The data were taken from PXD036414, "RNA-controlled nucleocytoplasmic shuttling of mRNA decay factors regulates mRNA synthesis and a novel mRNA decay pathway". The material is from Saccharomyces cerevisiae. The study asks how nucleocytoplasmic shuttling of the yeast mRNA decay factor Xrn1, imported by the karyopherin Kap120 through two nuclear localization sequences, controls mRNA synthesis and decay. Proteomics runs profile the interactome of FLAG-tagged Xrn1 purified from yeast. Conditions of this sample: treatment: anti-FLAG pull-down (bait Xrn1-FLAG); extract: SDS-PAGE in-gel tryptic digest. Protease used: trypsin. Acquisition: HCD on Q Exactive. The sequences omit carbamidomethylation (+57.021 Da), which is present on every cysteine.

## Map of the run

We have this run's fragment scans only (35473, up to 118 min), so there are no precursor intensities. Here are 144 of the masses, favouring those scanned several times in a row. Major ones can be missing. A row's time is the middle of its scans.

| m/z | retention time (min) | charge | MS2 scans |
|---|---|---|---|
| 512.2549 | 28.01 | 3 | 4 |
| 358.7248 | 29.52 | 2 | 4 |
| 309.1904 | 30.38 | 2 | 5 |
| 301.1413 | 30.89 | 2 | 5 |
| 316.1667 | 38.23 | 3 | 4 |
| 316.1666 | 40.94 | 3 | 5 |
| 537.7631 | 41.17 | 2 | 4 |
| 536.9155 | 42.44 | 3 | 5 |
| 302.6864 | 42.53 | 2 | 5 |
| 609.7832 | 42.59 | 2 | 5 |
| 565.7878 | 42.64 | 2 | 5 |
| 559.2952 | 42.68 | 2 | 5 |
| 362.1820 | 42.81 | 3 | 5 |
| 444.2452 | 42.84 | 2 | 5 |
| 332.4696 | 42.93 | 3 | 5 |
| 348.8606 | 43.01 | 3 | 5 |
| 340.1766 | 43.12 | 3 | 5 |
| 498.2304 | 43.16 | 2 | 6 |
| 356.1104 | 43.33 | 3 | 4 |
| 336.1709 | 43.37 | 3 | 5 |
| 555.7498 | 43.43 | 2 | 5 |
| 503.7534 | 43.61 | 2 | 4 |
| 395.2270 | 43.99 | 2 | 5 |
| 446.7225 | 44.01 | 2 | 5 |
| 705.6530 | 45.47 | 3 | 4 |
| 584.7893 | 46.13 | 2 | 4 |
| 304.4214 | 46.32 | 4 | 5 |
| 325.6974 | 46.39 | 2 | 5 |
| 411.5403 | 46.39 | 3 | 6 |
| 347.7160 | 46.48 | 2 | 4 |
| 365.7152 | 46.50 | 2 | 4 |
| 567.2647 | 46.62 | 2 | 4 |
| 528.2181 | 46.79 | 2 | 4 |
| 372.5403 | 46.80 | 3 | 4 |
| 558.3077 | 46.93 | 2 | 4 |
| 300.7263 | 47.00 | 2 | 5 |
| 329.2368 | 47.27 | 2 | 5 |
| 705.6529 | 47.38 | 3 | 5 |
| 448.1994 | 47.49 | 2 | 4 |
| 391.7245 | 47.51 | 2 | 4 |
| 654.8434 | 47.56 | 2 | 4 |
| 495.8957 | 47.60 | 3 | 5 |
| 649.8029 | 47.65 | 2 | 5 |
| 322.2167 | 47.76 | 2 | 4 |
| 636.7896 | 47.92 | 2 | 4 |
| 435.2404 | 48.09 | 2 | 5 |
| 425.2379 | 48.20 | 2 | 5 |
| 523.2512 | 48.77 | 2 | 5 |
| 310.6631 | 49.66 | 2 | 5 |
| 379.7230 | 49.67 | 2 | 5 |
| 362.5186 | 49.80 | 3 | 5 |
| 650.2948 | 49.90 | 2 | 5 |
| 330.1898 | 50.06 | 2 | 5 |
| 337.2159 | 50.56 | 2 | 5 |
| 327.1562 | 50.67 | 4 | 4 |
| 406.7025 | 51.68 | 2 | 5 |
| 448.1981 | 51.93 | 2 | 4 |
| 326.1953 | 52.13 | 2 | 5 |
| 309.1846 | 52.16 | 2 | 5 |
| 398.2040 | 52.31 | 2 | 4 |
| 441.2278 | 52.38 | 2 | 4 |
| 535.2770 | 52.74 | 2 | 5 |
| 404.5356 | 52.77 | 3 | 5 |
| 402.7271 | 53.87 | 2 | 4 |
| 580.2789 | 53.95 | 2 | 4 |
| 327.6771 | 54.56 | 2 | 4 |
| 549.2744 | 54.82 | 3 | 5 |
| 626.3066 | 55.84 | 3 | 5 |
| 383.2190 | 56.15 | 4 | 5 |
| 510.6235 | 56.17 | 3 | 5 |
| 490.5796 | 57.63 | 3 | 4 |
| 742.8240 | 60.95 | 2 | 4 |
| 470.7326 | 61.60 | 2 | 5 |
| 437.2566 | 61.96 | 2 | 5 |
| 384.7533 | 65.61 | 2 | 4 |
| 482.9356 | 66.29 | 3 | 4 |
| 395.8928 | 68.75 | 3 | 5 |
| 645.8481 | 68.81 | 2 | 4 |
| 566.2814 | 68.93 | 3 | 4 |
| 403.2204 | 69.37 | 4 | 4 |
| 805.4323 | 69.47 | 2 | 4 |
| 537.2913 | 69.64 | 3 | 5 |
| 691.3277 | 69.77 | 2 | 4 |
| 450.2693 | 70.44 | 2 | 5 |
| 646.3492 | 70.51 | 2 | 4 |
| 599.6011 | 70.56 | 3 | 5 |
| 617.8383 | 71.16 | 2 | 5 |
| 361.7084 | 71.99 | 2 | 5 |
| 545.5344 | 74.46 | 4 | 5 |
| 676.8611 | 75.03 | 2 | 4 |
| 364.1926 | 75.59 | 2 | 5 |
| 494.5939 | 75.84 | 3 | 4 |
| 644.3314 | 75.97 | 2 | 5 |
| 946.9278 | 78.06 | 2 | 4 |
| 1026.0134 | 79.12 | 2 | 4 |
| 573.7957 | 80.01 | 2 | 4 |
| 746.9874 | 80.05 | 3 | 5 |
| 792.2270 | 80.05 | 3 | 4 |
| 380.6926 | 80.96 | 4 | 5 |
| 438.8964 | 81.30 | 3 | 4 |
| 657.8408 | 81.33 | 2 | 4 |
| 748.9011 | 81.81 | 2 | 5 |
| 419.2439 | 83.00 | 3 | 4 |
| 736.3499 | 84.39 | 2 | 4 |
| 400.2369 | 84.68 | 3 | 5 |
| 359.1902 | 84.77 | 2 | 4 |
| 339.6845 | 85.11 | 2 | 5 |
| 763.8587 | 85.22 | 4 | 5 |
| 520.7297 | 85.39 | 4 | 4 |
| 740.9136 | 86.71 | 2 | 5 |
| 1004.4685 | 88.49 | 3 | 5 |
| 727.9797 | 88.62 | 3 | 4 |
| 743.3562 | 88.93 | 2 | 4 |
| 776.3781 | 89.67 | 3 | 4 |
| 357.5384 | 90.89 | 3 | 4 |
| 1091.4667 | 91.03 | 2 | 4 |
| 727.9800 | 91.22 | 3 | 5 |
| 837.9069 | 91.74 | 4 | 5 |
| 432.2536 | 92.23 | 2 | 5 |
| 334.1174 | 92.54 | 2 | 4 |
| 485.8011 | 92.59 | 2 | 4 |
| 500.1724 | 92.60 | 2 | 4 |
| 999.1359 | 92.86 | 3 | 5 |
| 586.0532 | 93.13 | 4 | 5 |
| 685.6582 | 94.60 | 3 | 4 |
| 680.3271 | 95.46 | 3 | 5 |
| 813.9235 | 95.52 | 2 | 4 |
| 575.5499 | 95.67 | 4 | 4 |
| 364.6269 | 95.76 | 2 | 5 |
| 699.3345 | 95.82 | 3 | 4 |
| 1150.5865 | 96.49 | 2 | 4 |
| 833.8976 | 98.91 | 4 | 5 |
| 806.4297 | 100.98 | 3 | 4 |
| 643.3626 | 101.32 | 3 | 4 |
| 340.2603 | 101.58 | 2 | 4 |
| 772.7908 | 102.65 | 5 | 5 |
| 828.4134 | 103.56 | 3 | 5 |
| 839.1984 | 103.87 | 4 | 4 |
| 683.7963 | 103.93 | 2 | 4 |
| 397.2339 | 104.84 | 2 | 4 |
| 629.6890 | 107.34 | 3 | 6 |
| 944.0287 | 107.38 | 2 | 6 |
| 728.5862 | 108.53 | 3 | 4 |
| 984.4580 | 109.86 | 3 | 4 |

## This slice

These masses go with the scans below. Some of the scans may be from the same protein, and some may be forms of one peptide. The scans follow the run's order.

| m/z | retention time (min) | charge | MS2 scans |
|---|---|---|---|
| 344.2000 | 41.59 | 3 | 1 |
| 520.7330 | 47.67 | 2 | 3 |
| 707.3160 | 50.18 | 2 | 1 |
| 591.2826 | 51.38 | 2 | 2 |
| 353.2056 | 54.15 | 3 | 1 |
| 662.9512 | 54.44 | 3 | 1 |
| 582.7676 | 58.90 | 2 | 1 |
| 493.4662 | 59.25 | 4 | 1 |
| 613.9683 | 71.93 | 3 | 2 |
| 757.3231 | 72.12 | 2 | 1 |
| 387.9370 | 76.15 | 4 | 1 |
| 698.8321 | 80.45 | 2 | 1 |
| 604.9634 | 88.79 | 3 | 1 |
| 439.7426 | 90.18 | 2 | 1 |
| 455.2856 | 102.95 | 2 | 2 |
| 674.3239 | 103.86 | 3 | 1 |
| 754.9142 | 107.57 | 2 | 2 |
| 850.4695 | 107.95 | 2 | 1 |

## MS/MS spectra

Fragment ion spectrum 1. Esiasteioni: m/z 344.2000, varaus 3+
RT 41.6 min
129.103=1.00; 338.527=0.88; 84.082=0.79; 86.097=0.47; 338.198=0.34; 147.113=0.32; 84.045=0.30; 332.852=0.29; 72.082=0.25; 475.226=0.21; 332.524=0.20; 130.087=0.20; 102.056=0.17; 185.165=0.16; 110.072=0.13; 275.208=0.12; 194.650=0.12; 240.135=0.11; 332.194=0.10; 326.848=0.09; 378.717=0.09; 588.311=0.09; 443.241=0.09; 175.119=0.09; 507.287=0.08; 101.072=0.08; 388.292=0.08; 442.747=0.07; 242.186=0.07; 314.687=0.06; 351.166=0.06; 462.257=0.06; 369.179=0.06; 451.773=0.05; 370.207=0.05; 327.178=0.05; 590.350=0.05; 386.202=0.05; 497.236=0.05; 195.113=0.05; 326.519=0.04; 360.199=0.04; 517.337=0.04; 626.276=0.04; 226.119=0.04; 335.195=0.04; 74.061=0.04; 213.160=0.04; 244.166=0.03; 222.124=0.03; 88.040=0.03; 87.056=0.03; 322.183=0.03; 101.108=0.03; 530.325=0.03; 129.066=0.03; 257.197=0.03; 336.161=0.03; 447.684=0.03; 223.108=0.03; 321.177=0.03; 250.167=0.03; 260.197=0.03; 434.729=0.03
Peak labels: y1-H2O+ = 129.103, parent-NH3+++ = 338.527, Imm-K-NH3 = 84.082, Imm-L/I = 86.097, parent-H2O+++ = 338.198, y1+ = 147.113, Imm-E-H2O = 84.045, y1-NH3+ = 130.087, Imm-E = 102.056, y2+ = 275.208, y3++ = 194.650, b2-NH3+ = 240.135, y6-H2O++ = 378.717, a1+ = 101.072, y3+ = 388.292, b7++ = 442.747, y5-NH3++ = 314.687, b3-NH3+ = 369.179, y7++ = 451.773, b3+ = 386.202, b4-NH3+ = 497.236, y4+ = 517.337, b5-NH3+ = 626.276, y1++ = 74.061, Imm-K = 101.108, y2-H2O+ = 257.197, y4-H2O++ = 250.167
Suggested sequence: QKEQELKK
Probability: 0.90
Not ruled out: none
From: Asparagine--tRNA ligase, cytoplasmic (DED81, P38707)

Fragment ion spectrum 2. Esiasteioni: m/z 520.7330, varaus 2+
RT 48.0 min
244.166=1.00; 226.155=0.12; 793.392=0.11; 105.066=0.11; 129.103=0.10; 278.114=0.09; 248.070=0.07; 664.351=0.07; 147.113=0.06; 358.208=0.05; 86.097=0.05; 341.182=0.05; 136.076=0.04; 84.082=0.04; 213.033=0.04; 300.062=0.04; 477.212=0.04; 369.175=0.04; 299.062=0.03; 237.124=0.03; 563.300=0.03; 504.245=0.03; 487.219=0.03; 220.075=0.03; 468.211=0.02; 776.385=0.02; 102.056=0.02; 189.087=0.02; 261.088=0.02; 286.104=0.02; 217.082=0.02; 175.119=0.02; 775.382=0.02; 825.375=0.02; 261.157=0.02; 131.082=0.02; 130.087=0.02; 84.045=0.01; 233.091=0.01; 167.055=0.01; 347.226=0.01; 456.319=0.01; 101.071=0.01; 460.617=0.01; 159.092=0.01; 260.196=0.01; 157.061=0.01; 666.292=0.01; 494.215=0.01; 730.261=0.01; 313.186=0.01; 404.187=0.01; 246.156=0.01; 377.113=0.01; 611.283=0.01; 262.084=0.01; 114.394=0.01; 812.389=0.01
Peak labels: y7+ = 793.392, y1-H2O+ = 129.103, b2+ = 248.070, y6+ = 664.351, y1+ = 147.113, Imm-L/I = 86.097, Imm-K-NH3 = 84.082, y8++ = 477.212, y5+ = 563.300, a2+ = 220.075, y8-H2O++ = 468.211, Imm-E = 102.056, y7-H2O+ = 775.382, y1-NH3+ = 130.087, Imm-E-H2O = 84.045, y3+ = 347.226, y2+ = 260.196, b3+ = 377.113
Suggested sequence: SCETSESLK
Probability: 0.99
Not ruled out: none
From: tRNA (uracil-O(2)-)-methyltransferase (TRM44, Q02648)

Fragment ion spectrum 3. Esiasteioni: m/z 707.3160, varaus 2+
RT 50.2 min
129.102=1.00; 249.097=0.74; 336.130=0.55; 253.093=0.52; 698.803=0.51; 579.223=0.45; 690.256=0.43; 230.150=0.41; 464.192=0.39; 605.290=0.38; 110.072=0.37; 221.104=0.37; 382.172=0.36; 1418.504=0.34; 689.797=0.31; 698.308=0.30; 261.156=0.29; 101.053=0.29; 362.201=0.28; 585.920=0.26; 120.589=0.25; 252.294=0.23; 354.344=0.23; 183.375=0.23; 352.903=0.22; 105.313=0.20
Peak labels: no assignments
Suggested sequence: unknown

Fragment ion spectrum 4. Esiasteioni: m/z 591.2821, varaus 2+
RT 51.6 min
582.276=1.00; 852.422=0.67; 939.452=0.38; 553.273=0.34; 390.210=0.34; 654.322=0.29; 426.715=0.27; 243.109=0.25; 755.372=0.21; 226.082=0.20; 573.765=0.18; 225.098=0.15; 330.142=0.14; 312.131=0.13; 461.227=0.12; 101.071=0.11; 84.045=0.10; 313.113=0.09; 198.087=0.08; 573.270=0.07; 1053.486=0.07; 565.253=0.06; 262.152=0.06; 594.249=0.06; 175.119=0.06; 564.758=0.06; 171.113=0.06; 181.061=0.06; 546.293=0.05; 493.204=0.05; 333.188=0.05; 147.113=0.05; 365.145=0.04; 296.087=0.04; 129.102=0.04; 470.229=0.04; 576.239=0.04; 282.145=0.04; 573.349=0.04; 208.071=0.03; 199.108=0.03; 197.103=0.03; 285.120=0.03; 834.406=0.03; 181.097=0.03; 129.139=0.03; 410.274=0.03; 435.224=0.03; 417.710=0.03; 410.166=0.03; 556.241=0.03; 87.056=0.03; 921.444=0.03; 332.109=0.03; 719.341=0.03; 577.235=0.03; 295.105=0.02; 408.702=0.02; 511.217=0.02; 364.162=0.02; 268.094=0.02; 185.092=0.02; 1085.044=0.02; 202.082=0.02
Peak labels: parent-H2O++ = 582.276, y8+ = 852.422, y9+ = 939.452, y5+ = 553.273, y4+ = 390.210, y6+ = 654.322, y8++ = 426.715, b2+ = 243.109, y7+ = 755.372, b2-NH3+ = 226.082, b2-H2O+ = 225.098, b3+ = 330.142, b3-H2O+ = 312.131, y9-H2O++ = 461.227, a1+ = 101.071, Imm-Q-NH3 = 84.045, b3-NH3+ = 313.113, y2+ = 262.152, y1+ = 175.119, PT-CO internal = 171.113, y3+ = 333.188, y9++ = 470.229, PT internal = 199.108, y8-H2O+ = 834.406, PT-H2O internal = 181.097, y8-H2O++ = 417.710, b4-NH3+ = 410.166, Imm-N = 87.056, y9-H2O+ = 921.444, b5-NH3+ = 511.217, SP internal = 185.092, NS internal = 202.082
Suggested sequence: QNSPTTYGASR
Probability: 0.99
Not ruled out: none
From: RNA polymerase-associated protein LEO1 (LEO1, P38439)

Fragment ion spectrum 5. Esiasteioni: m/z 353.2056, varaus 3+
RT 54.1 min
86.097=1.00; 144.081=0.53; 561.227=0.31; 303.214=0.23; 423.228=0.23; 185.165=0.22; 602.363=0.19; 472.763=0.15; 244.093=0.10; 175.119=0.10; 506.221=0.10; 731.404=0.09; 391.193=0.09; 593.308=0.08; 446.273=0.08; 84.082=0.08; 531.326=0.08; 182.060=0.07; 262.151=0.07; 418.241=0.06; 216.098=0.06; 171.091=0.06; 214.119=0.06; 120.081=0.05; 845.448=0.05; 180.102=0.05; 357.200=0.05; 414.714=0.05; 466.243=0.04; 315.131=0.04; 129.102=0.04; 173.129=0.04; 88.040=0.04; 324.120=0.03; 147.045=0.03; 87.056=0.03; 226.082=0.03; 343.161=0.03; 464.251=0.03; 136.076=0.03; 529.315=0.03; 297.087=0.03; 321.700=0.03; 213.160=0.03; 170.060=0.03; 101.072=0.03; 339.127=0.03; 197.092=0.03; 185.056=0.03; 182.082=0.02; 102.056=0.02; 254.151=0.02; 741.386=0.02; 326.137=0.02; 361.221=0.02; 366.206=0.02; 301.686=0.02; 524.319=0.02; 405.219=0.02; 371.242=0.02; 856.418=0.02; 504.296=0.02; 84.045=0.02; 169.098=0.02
Peak labels: Imm-L/I = 86.097, y2+ = 303.214, y7++ = 423.228, a2+ = 185.165, y5+ = 602.363, y8++ = 472.763, NE internal = 244.093, y1+ = 175.119, y6+ = 731.404, Imm-K-NH3 = 84.082, y4+ = 531.326, y3+ = 418.241, NE-CO internal = 216.098, VN internal = 214.119, y7+ = 845.448, y6-H2O++ = 357.200, y7-NH3++ = 414.714, NEA internal = 315.131, Imm-D = 88.040, Imm-N = 87.056, NE-H2O internal = 226.082, VNE internal = 343.161, y8-NH3++ = 464.251, b2+ = 213.160, Imm-E = 102.056, y6++ = 366.206, y5++ = 301.686, Imm-E-H2O = 84.045
Suggested sequence: IVNEALDKR
Probability: 0.99
Not ruled out: none
From: Valine--tRNA ligase, mitochondrial (VAS1, P07806)

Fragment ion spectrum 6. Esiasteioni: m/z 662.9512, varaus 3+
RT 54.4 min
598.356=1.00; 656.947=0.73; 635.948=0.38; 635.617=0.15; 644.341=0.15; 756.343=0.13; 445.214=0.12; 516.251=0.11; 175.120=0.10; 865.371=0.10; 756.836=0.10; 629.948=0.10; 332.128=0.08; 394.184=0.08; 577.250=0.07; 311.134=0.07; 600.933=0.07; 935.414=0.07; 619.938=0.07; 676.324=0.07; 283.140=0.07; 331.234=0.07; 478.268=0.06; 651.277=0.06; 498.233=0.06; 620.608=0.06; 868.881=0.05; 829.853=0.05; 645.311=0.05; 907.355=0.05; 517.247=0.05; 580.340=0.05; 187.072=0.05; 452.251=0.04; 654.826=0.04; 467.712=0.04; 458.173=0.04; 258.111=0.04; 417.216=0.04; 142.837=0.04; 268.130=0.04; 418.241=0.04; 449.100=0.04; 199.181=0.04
Peak labels: parent-H2O+++ = 656.947, y11++ = 756.343, y1+ = 175.120, y13++ = 865.371, y6-H2O++ = 394.184, y13+++ = 577.250, b4-H2O+ = 311.134, y14+++ = 600.933, y15+++ = 619.938, y5+ = 676.324, y12++ = 829.853, b8-NH3+ = 907.355, b2+ = 187.072, y7++ = 467.712, b5-H2O+ = 458.173, b3+ = 258.111, y3+ = 418.241
Suggested sequence: EGAAM(ox)YREEEEEEKDR
Probability: 0.99
Not ruled out: none
From: RNA polymerase-associated protein LEO1 (LEO1, P38439)

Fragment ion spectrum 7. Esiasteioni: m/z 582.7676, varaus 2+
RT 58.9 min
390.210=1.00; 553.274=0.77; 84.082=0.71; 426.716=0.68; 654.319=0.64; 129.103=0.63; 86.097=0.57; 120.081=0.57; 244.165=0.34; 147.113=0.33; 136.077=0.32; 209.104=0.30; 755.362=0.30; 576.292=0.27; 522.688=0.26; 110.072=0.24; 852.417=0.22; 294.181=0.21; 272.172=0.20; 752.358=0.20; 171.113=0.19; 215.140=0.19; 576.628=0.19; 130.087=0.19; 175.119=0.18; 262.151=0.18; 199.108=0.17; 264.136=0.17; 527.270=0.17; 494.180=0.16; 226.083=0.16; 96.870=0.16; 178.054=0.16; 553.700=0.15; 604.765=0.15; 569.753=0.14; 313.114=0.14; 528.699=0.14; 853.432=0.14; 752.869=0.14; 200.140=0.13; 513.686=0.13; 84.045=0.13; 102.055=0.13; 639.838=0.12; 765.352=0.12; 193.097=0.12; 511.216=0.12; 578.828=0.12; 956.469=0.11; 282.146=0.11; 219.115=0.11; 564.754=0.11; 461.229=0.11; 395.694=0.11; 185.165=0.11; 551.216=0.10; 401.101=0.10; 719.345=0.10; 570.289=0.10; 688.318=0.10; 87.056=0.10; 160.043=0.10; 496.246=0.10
Compared with scan 4, the neutral mass is about 17.03 Da lighter. Recurring here: scan 4's y1+, y2+, y4+, y5+, y6+, y7+, y8+ and y8++. Shifted by that mass: scan 4's b2+ to 226.083, b3+ to 313.114.
Peak labels: y4+ = 390.210, y5+ = 553.274, y8++ = 426.716, y6+ = 654.319, Imm-Y = 136.077, y7+ = 755.362, y8+ = 852.417, y1+ = 175.119, y2+ = 262.151, b5-NH3+ = 494.180, b2+ = 226.083, b3+ = 313.114, a1+ = 84.045, b5+ = 511.216, y9-H2O++ = 461.229, Imm-N = 87.056
Suggested sequence: (pyro)-QNSPTTYGASR
Probability: 0.99
Not ruled out: none
From: RNA polymerase-associated protein LEO1 (LEO1, P38439)

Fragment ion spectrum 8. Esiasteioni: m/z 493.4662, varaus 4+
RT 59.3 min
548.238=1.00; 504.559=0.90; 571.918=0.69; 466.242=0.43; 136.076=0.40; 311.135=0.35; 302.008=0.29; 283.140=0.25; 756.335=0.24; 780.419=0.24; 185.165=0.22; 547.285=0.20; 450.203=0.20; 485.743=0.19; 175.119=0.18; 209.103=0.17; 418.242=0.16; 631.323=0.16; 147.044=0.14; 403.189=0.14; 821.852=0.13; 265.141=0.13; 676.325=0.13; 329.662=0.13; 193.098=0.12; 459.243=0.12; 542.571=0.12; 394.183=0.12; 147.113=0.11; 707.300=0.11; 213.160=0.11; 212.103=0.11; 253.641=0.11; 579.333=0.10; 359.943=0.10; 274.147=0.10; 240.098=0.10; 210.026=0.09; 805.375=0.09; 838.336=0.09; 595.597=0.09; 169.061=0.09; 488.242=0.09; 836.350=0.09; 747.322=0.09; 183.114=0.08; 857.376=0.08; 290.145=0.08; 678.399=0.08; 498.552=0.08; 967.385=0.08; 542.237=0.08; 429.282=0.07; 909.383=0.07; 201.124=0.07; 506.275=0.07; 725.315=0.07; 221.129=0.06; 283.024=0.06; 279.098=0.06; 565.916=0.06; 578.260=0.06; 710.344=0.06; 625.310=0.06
Compared with scan 6, this peptide measures about 16.00 Da lighter. The peaks in common include scan 6's y1+, y3+, y5+ and y11++. Moved by the same mass, divided by the ion's charge: scan 6's y12++ to 821.852, y13++ to 857.376, y13+++ to 571.918, y14+++ to 595.597.
Peak labels: y12+++ = 548.238, y11+++ = 504.559, y13+++ = 571.918, Imm-Y = 136.076, b4-H2O+ = 311.135, y11++ = 756.335, y4+ = 547.285, y10+++ = 450.203, y1+ = 175.119, y3+ = 418.242, y6++ = 403.189, y12++ = 821.852, y4-H2O++ = 265.141, y5+ = 676.325, y5-H2O++ = 329.662, y6-H2O++ = 394.183, y4++ = 274.147, b3-H2O+ = 240.098, y6+ = 805.375, y14+++ = 595.597, b2-H2O+ = 169.061, y11-H2O++ = 747.322, y13++ = 857.376, y2+ = 290.145, YREE internal = 578.260
Suggested sequence: EGAAMYREEEEEEKDR
Probability: 0.99
Not ruled out: none
From: RNA polymerase-associated protein LEO1 (LEO1, P38439)

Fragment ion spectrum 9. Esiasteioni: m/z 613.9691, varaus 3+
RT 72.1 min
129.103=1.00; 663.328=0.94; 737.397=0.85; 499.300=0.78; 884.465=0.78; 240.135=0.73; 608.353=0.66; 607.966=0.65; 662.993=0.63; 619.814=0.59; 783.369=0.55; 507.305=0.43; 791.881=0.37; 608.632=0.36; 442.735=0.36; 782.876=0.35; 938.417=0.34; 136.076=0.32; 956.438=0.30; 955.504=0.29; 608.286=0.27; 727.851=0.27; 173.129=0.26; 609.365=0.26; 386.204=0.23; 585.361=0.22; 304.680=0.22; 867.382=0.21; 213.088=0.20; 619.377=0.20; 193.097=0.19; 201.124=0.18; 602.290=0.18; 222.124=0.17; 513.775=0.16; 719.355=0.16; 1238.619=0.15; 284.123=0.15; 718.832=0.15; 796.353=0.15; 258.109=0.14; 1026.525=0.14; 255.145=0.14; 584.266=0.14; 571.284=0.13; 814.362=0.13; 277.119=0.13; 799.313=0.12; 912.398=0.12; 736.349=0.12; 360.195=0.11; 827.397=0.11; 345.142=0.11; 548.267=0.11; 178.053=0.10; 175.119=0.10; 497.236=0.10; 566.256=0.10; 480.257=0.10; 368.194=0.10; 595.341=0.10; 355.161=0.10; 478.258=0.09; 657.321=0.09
Peak labels: y1-H2O+ = 129.103, y12++ = 663.328, y6+ = 737.397, y7+ = 884.465, b2-H2O+ = 240.135, y5+ = 608.353, parent-H2O+++ = 607.966, y11++ = 619.814, y14-NH3++ = 783.369, y4+ = 507.305, y14++ = 791.881, y7++ = 442.735, y14-H2O++ = 782.876, b9-H2O+ = 938.417, b9+ = 956.438, y8+ = 955.504, parent-NH3+++ = 608.286, y13++ = 727.851, b3+ = 386.204, y5++ = 304.680, b8-H2O+ = 867.382, PD internal = 213.088, y9++ = 513.775, y11+ = 1238.619, PDA internal = 284.123, b7-H2O+ = 796.353, QE internal = 258.109, b5-H2O+ = 584.266, y10++ = 571.284, b7+ = 814.362, FE internal = 277.119, y6-H2O++ = 360.195, QES internal = 345.142, b4-H2O+ = 497.236, b3-H2O+ = 368.194, PDAA internal = 355.161, y8++ = 478.258
Suggested sequence: EKQESPDAAFETGFRK
Probability: 0.99
Not ruled out: none
From: RNA polymerase-associated protein LEO1 (LEO1, P38439)

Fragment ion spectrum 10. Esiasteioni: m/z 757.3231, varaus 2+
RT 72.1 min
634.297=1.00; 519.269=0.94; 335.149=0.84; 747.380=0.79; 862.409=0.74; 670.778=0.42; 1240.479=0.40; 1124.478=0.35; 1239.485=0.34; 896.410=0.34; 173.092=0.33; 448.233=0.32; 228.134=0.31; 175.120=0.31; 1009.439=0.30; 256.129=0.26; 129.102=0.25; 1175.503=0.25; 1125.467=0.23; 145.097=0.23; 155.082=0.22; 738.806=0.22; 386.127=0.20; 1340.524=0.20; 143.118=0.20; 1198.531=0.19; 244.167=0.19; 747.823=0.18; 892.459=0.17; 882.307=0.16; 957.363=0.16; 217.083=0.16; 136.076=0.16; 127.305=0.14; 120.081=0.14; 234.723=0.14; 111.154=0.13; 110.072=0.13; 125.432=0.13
Peak labels: y5+ = 634.297, y4+ = 519.269, y2+ = 335.149, y6+ = 747.380, y7+ = 862.409, y11++ = 670.778, y10+ isotope = 1240.479, y9+ = 1124.478, y10+ = 1239.485, b2+ = 173.092, y3+ = 448.233, y1+ = 175.120, y8+ = 1009.439, b3-H2O+ = 256.129, y10-CH4SO+ = 1175.503, a2+ = 145.097, b2-H2O+ = 155.082, y11+ = 1340.524, parent-H2O++ = 747.823, TD internal = 217.083
Suggested sequence: ATTDDM(ox)DLDAICR picked at isotope +1
Probability: 0.99
Not ruled out: none
From: KH domain-containing protein YLL032C (YLL032C, Q07834)

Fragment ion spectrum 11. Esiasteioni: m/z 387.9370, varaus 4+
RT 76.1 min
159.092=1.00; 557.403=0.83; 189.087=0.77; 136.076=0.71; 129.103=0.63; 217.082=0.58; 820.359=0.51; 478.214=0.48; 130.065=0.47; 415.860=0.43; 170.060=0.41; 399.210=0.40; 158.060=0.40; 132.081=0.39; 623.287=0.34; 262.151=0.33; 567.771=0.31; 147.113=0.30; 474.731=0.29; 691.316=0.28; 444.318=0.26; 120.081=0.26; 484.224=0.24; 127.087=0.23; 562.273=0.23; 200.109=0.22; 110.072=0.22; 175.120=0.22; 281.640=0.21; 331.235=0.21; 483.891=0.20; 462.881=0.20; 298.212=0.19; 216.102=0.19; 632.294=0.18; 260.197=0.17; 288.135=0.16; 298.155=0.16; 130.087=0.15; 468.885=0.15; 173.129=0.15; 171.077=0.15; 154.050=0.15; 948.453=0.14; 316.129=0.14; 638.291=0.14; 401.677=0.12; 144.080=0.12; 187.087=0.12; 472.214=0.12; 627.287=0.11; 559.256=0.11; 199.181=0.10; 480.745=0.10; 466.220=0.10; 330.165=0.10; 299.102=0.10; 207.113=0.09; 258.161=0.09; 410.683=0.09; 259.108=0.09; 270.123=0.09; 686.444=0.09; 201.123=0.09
Peak labels: Imm-W = 159.092, Imm-Y = 136.076, y6+ = 820.359, y3+ = 399.210, y9-H2O++ = 623.287, y2+ = 262.151, y8++ = 567.771, y7++ = 474.731, y5+ = 691.316, y10+++ isotope = 484.224, y4+ = 562.273, y3++ = 200.109, Imm-H = 110.072, y1+ = 175.120, y4++ = 281.640, y10+++ = 483.891, y9++ = 632.294, y7+ = 948.453, y6-H2O++ = 401.677, y8-NH3++ = 559.256, y7-NH3++ = 466.220, a2+ = 258.161, y6++ = 410.683
Suggested sequence: VWEWKEEYHSR
Probability: 0.99
Not ruled out: none
From: Valine--tRNA ligase, mitochondrial (VAS1, P07806)

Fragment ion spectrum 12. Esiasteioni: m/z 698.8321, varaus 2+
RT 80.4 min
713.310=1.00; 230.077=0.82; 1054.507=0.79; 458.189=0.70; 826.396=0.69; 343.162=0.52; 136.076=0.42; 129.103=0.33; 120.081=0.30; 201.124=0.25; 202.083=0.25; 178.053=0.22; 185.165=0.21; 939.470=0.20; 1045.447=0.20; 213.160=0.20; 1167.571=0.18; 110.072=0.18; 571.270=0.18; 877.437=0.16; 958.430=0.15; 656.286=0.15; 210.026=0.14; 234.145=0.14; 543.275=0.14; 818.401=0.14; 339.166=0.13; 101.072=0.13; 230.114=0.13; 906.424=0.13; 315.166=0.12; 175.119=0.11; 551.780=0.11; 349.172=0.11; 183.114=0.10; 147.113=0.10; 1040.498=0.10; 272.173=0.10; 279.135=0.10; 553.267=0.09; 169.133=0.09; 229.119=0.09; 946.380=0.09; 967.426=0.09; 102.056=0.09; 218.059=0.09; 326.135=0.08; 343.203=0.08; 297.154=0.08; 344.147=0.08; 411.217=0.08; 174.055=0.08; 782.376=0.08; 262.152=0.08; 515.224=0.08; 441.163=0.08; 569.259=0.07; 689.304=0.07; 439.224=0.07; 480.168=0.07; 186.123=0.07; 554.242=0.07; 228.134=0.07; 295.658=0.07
Peak labels: y7+ = 713.310, b2+ = 230.077, y10+ = 1054.507, b4+ = 458.189, y8+ = 826.396, b3+ = 343.162, Imm-Y = 136.076, y1-H2O+ = 129.103, DI-CO internal = 201.124, a2+ = 202.083, b5+ = 571.270, y6+ = 656.286, y2+ = 234.145, a5+ = 543.275, a3+ = 315.166, y3+ = 349.172, y1+ = 147.113, b5-H2O+ = 553.267, DI internal = 229.119, b3-NH3+ = 326.135, DID internal = 344.147, b4-NH3+ = 441.163, y5+ = 569.259, b5-NH3+ = 554.242
Suggested sequence: NDIDIIGSGYDSK
Probability: 0.99
Not ruled out: none
From: Nucleoporin NUP133 (NUP133, P36161)

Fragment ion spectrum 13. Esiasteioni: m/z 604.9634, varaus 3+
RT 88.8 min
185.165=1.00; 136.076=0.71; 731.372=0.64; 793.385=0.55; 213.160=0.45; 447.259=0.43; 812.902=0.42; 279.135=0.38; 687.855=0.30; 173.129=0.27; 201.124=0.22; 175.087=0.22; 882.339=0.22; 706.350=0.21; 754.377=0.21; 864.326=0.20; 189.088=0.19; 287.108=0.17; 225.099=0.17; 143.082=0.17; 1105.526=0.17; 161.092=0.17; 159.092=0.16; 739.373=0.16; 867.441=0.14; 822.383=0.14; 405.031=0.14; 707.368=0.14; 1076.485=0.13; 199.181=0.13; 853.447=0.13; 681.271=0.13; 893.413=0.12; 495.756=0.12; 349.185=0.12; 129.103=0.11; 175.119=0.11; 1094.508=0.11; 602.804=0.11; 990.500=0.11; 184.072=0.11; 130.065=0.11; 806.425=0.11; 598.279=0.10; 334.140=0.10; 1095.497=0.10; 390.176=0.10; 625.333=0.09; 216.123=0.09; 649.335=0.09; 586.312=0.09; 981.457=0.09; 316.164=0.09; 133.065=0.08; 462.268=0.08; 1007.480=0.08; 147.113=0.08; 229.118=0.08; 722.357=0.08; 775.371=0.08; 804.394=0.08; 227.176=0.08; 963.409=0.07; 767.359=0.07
Peak labels: Imm-Y = 136.076, y13++ = 731.372, y14++ = 812.902, y12++ = 687.855, y6+ = 754.377, b2+ = 189.088, y9+ = 1105.526, a2+ = 161.092, y7+ = 853.447, y8++ = 495.756, y3+ = 349.185, y1+ = 175.119, y10++ = 602.804, y8+ = 990.500, b3-H2O+ = 334.140, y5+ = 625.333, y4+ = 462.268, y14-NH3++ = 804.394, b14-H2O++ = 767.359
Suggested sequence: STYSGLVDHVEYISSR
Probability: 0.99
Not ruled out: none
From: tRNA (uracil-O(2)-)-methyltransferase (TRM44, Q02648)

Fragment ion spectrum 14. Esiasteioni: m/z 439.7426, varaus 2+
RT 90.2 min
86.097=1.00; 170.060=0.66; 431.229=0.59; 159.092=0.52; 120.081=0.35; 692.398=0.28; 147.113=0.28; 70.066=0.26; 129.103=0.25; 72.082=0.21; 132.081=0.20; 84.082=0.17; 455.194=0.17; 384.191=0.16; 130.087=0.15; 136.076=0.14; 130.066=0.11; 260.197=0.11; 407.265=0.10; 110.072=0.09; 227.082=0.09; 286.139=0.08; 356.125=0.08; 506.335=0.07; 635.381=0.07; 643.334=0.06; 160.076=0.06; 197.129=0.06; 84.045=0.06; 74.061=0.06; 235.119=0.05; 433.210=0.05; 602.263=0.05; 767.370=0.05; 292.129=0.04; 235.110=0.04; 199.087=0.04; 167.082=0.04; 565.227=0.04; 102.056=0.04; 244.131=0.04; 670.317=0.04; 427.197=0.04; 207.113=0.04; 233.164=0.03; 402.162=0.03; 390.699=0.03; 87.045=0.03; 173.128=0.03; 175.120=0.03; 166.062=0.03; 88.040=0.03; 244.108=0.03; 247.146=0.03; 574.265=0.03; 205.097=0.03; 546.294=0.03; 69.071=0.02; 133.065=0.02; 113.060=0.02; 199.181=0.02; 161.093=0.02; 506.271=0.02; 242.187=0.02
Peak labels: Imm-L/I = 86.097, parent-NH3++ = 431.229, Imm-W = 159.092, Imm-F = 120.081, y6+ = 692.398, y1+ = 147.113, y1-H2O+ = 129.103, Imm-V = 72.082, Imm-K-NH3 = 84.082, y1-NH3+ = 130.087, y2+ = 260.197, y3+ = 407.265, GEV internal = 286.139, y4+ = 506.335, y5+ = 635.381, Imm-E-H2O = 84.045, GEVF internal = 433.210, Imm-E = 102.056, b2+ = 244.108, VF internal = 247.146, y2-H2O+ = 242.187
Suggested sequence: WGEVFLK
Probability: 0.99
Not ruled out: none
From: Post-transcriptional regulator MKT1 (MKT1, P40850)

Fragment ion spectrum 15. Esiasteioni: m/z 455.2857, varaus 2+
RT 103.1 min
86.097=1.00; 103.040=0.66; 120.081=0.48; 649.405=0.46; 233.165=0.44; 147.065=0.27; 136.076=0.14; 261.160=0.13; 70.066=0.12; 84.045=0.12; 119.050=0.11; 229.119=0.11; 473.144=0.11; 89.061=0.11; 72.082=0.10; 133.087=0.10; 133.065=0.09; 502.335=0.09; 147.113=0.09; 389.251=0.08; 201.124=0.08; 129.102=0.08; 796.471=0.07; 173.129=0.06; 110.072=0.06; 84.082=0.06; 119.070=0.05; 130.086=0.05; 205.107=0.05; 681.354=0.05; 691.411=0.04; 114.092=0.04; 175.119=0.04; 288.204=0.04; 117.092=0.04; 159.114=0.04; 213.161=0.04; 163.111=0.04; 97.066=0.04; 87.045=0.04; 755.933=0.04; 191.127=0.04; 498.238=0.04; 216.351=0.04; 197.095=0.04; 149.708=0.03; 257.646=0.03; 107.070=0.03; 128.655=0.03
Peak labels: Imm-L/I = 86.097, Imm-F = 120.081, y5+ = 649.405, a2+ = 233.165, b2+ = 261.160, y4+ = 502.335, y3+ = 389.251, y6+ = 796.471, y1+ = 175.119, y2+ = 288.204
Suggested sequence: IFFITIR
Probability: 0.90
Not ruled out: none
From: Nucleoporin NUP133 (NUP133, P36161)

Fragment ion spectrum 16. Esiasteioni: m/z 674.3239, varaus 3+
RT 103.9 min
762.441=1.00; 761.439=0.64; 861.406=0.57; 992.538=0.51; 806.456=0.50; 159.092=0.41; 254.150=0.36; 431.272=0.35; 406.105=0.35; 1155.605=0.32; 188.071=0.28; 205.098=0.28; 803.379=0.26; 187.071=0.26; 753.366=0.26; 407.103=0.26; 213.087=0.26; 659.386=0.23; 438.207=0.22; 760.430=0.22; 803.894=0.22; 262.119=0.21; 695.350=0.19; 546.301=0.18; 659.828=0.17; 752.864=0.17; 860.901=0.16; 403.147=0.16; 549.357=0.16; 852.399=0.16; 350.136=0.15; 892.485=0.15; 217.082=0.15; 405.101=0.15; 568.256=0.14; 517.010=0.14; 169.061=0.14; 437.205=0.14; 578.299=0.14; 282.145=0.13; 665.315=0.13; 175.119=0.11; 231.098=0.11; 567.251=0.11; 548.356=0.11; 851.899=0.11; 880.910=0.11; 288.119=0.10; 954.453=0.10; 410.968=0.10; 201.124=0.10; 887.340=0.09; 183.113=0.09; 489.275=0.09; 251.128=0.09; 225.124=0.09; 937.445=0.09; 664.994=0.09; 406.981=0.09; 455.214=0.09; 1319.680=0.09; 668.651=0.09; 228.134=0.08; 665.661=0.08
Peak labels: y13++ isotope = 861.406, y7+ = 992.538, y6+ = 806.456, Imm-W = 159.092, y3+ = 431.272, y8+ = 1155.605, y12++ = 803.379, b2+ = 187.071, y11++ isotope = 753.366, y5+ = 659.386, y10++ = 695.350, y4+ = 546.301, y9++ = 659.828, y11++ = 752.864, y13++ = 860.901, DTDA internal = 403.147, y13-NH3++ = 852.399, DAY internal = 350.136, b2-H2O+ = 169.061, y8++ = 578.299, b3-H2O+ = 282.145, y13-H2O++ = 851.899, TDA internal = 288.119, y15-NH3++ = 937.445
Suggested sequence: EGIDTDAYYWFIDQRK picked at isotope +1
Probability: 0.99
Not ruled out: none
From: Asparagine--tRNA ligase, cytoplasmic (DED81, P38707)

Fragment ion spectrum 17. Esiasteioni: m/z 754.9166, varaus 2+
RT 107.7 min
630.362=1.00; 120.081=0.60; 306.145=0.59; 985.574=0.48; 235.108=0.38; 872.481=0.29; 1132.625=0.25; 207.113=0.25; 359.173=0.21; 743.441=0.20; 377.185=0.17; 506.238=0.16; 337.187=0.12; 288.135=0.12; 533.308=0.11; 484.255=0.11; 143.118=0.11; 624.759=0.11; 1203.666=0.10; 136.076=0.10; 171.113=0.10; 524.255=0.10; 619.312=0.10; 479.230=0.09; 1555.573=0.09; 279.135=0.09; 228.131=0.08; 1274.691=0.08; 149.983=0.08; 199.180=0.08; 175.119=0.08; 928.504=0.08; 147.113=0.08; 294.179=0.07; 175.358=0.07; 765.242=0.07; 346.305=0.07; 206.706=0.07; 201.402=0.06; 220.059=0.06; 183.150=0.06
Peak labels: y6+ = 630.362, Imm-F = 120.081, b3+ = 306.145, y9+ = 985.574, b2+ = 235.108, y8+ = 872.481, y10+ = 1132.625, a2+ = 207.113, b4-H2O+ = 359.173, y7+ = 743.441, b4+ = 377.185, b5-H2O+ = 506.238, PPAA internal = 337.187, b3-H2O+ = 288.135, y5+ = 533.308, PPAAF internal = 484.255, y11+ = 1203.666, b5+ = 524.255, b6-H2O+ = 619.312, y12+ = 1274.691, y1+ = 147.113, y2+ = 294.179
Suggested sequence: SFAAFLELPPAAFK
Probability: 0.90
Not ruled out: none
From: Exportin-1 (CRM1, P30822)

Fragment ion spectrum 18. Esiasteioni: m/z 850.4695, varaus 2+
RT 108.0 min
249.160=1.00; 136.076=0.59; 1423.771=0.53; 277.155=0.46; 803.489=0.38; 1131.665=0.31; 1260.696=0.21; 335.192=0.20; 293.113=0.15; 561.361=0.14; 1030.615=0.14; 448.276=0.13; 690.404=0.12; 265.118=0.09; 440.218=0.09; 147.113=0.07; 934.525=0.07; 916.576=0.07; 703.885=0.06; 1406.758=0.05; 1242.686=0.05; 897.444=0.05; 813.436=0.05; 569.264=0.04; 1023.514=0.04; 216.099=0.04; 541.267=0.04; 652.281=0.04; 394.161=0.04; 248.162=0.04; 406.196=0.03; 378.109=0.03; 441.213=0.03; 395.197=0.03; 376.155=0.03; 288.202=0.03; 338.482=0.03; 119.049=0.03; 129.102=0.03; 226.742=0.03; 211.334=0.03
Peak labels: a2+ = 249.160, Imm-Y = 136.076, y12+ = 1423.771, b2+ = 277.155, y7+ = 803.489, y10+ = 1131.665, y11+ = 1260.696, y3+ = 335.192, YE internal = 293.113, y5+ = 561.361, y9+ = 1030.615, y4+ = 448.276, y6+ = 690.404, YE-CO internal = 265.118, b3+ = 440.218, y1+ = 147.113, y8+ = 916.576, y12-NH3+ = 1406.758, y11-H2O+ = 1242.686, b7+ = 897.444, b4+ = 569.264, TN internal = 216.099, a4+ = 541.267, YET internal = 394.161, y2+ = 248.162, IYE internal = 406.196, y1-H2O+ = 129.102
Suggested sequence: YIYETNILELLSTK
Probability: 0.90
Not ruled out: none
From: Exportin-1 (CRM1, P30822)

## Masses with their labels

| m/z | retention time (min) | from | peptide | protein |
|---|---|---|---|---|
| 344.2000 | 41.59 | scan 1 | QKEQELKK | DED81 |
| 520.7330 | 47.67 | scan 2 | SCETSESLK | TRM44 |
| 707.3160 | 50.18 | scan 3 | unknown | - |
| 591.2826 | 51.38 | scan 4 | QNSPTTYGASR | LEO1 |
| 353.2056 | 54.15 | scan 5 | IVNEALDKR | VAS1 |
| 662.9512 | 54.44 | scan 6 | EGAAM(ox)YREEEEEEKDR | LEO1 |
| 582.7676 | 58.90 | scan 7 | (pyro)-QNSPTTYGASR | LEO1 |
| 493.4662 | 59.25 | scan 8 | EGAAMYREEEEEEKDR | LEO1 |
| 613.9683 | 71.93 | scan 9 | EKQESPDAAFETGFRK | LEO1 |
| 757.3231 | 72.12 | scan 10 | ATTDDM(ox)DLDAICR picked at isotope +1 | YLL032C |
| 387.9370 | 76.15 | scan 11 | VWEWKEEYHSR | VAS1 |
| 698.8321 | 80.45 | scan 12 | NDIDIIGSGYDSK | NUP133 |
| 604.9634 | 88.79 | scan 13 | STYSGLVDHVEYISSR | TRM44 |
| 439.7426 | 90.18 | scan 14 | WGEVFLK | MKT1 |
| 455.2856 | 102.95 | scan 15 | IFFITIR | NUP133 |
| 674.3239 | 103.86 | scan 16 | EGIDTDAYYWFIDQRK picked at isotope +1 | DED81 |
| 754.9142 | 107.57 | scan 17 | SFAAFLELPPAAFK | CRM1 |
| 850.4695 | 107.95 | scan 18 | YIYETNILELLSTK | CRM1 |

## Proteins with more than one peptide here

- Scans 1 and 16: 2 peptides of Asparagine--tRNA ligase, cytoplasmic (DED81, P38707). These scans cover residues 81-88 and 498-513 of its 554 residues.
- Scans 2 and 13: 2 peptides of tRNA (uracil-O(2)-)-methyltransferase (TRM44, Q02648). These scans cover residues 124-132 and 488-503 of its 567 residues.
- Scans 4, 6, 7, 8 and 9: 3 peptides of RNA polymerase-associated protein LEO1 (LEO1, P38439). These scans cover residues 354-380 and 431-446 of its 464 residues.
- Scans 5 and 11: 2 peptides of Valine--tRNA ligase, mitochondrial (VAS1, P07806). These scans cover residues 262-272 and 838-846 of its 1104 residues.
- Scans 12 and 15: 2 peptides of Nucleoporin NUP133 (NUP133, P36161). These scans cover residues 228-234 and 451-463 of its 1157 residues.
- Scans 17 and 18: 2 peptides of Exportin-1 (CRM1, P30822). These scans cover residues 228-241 and 870-883 of its 1084 residues.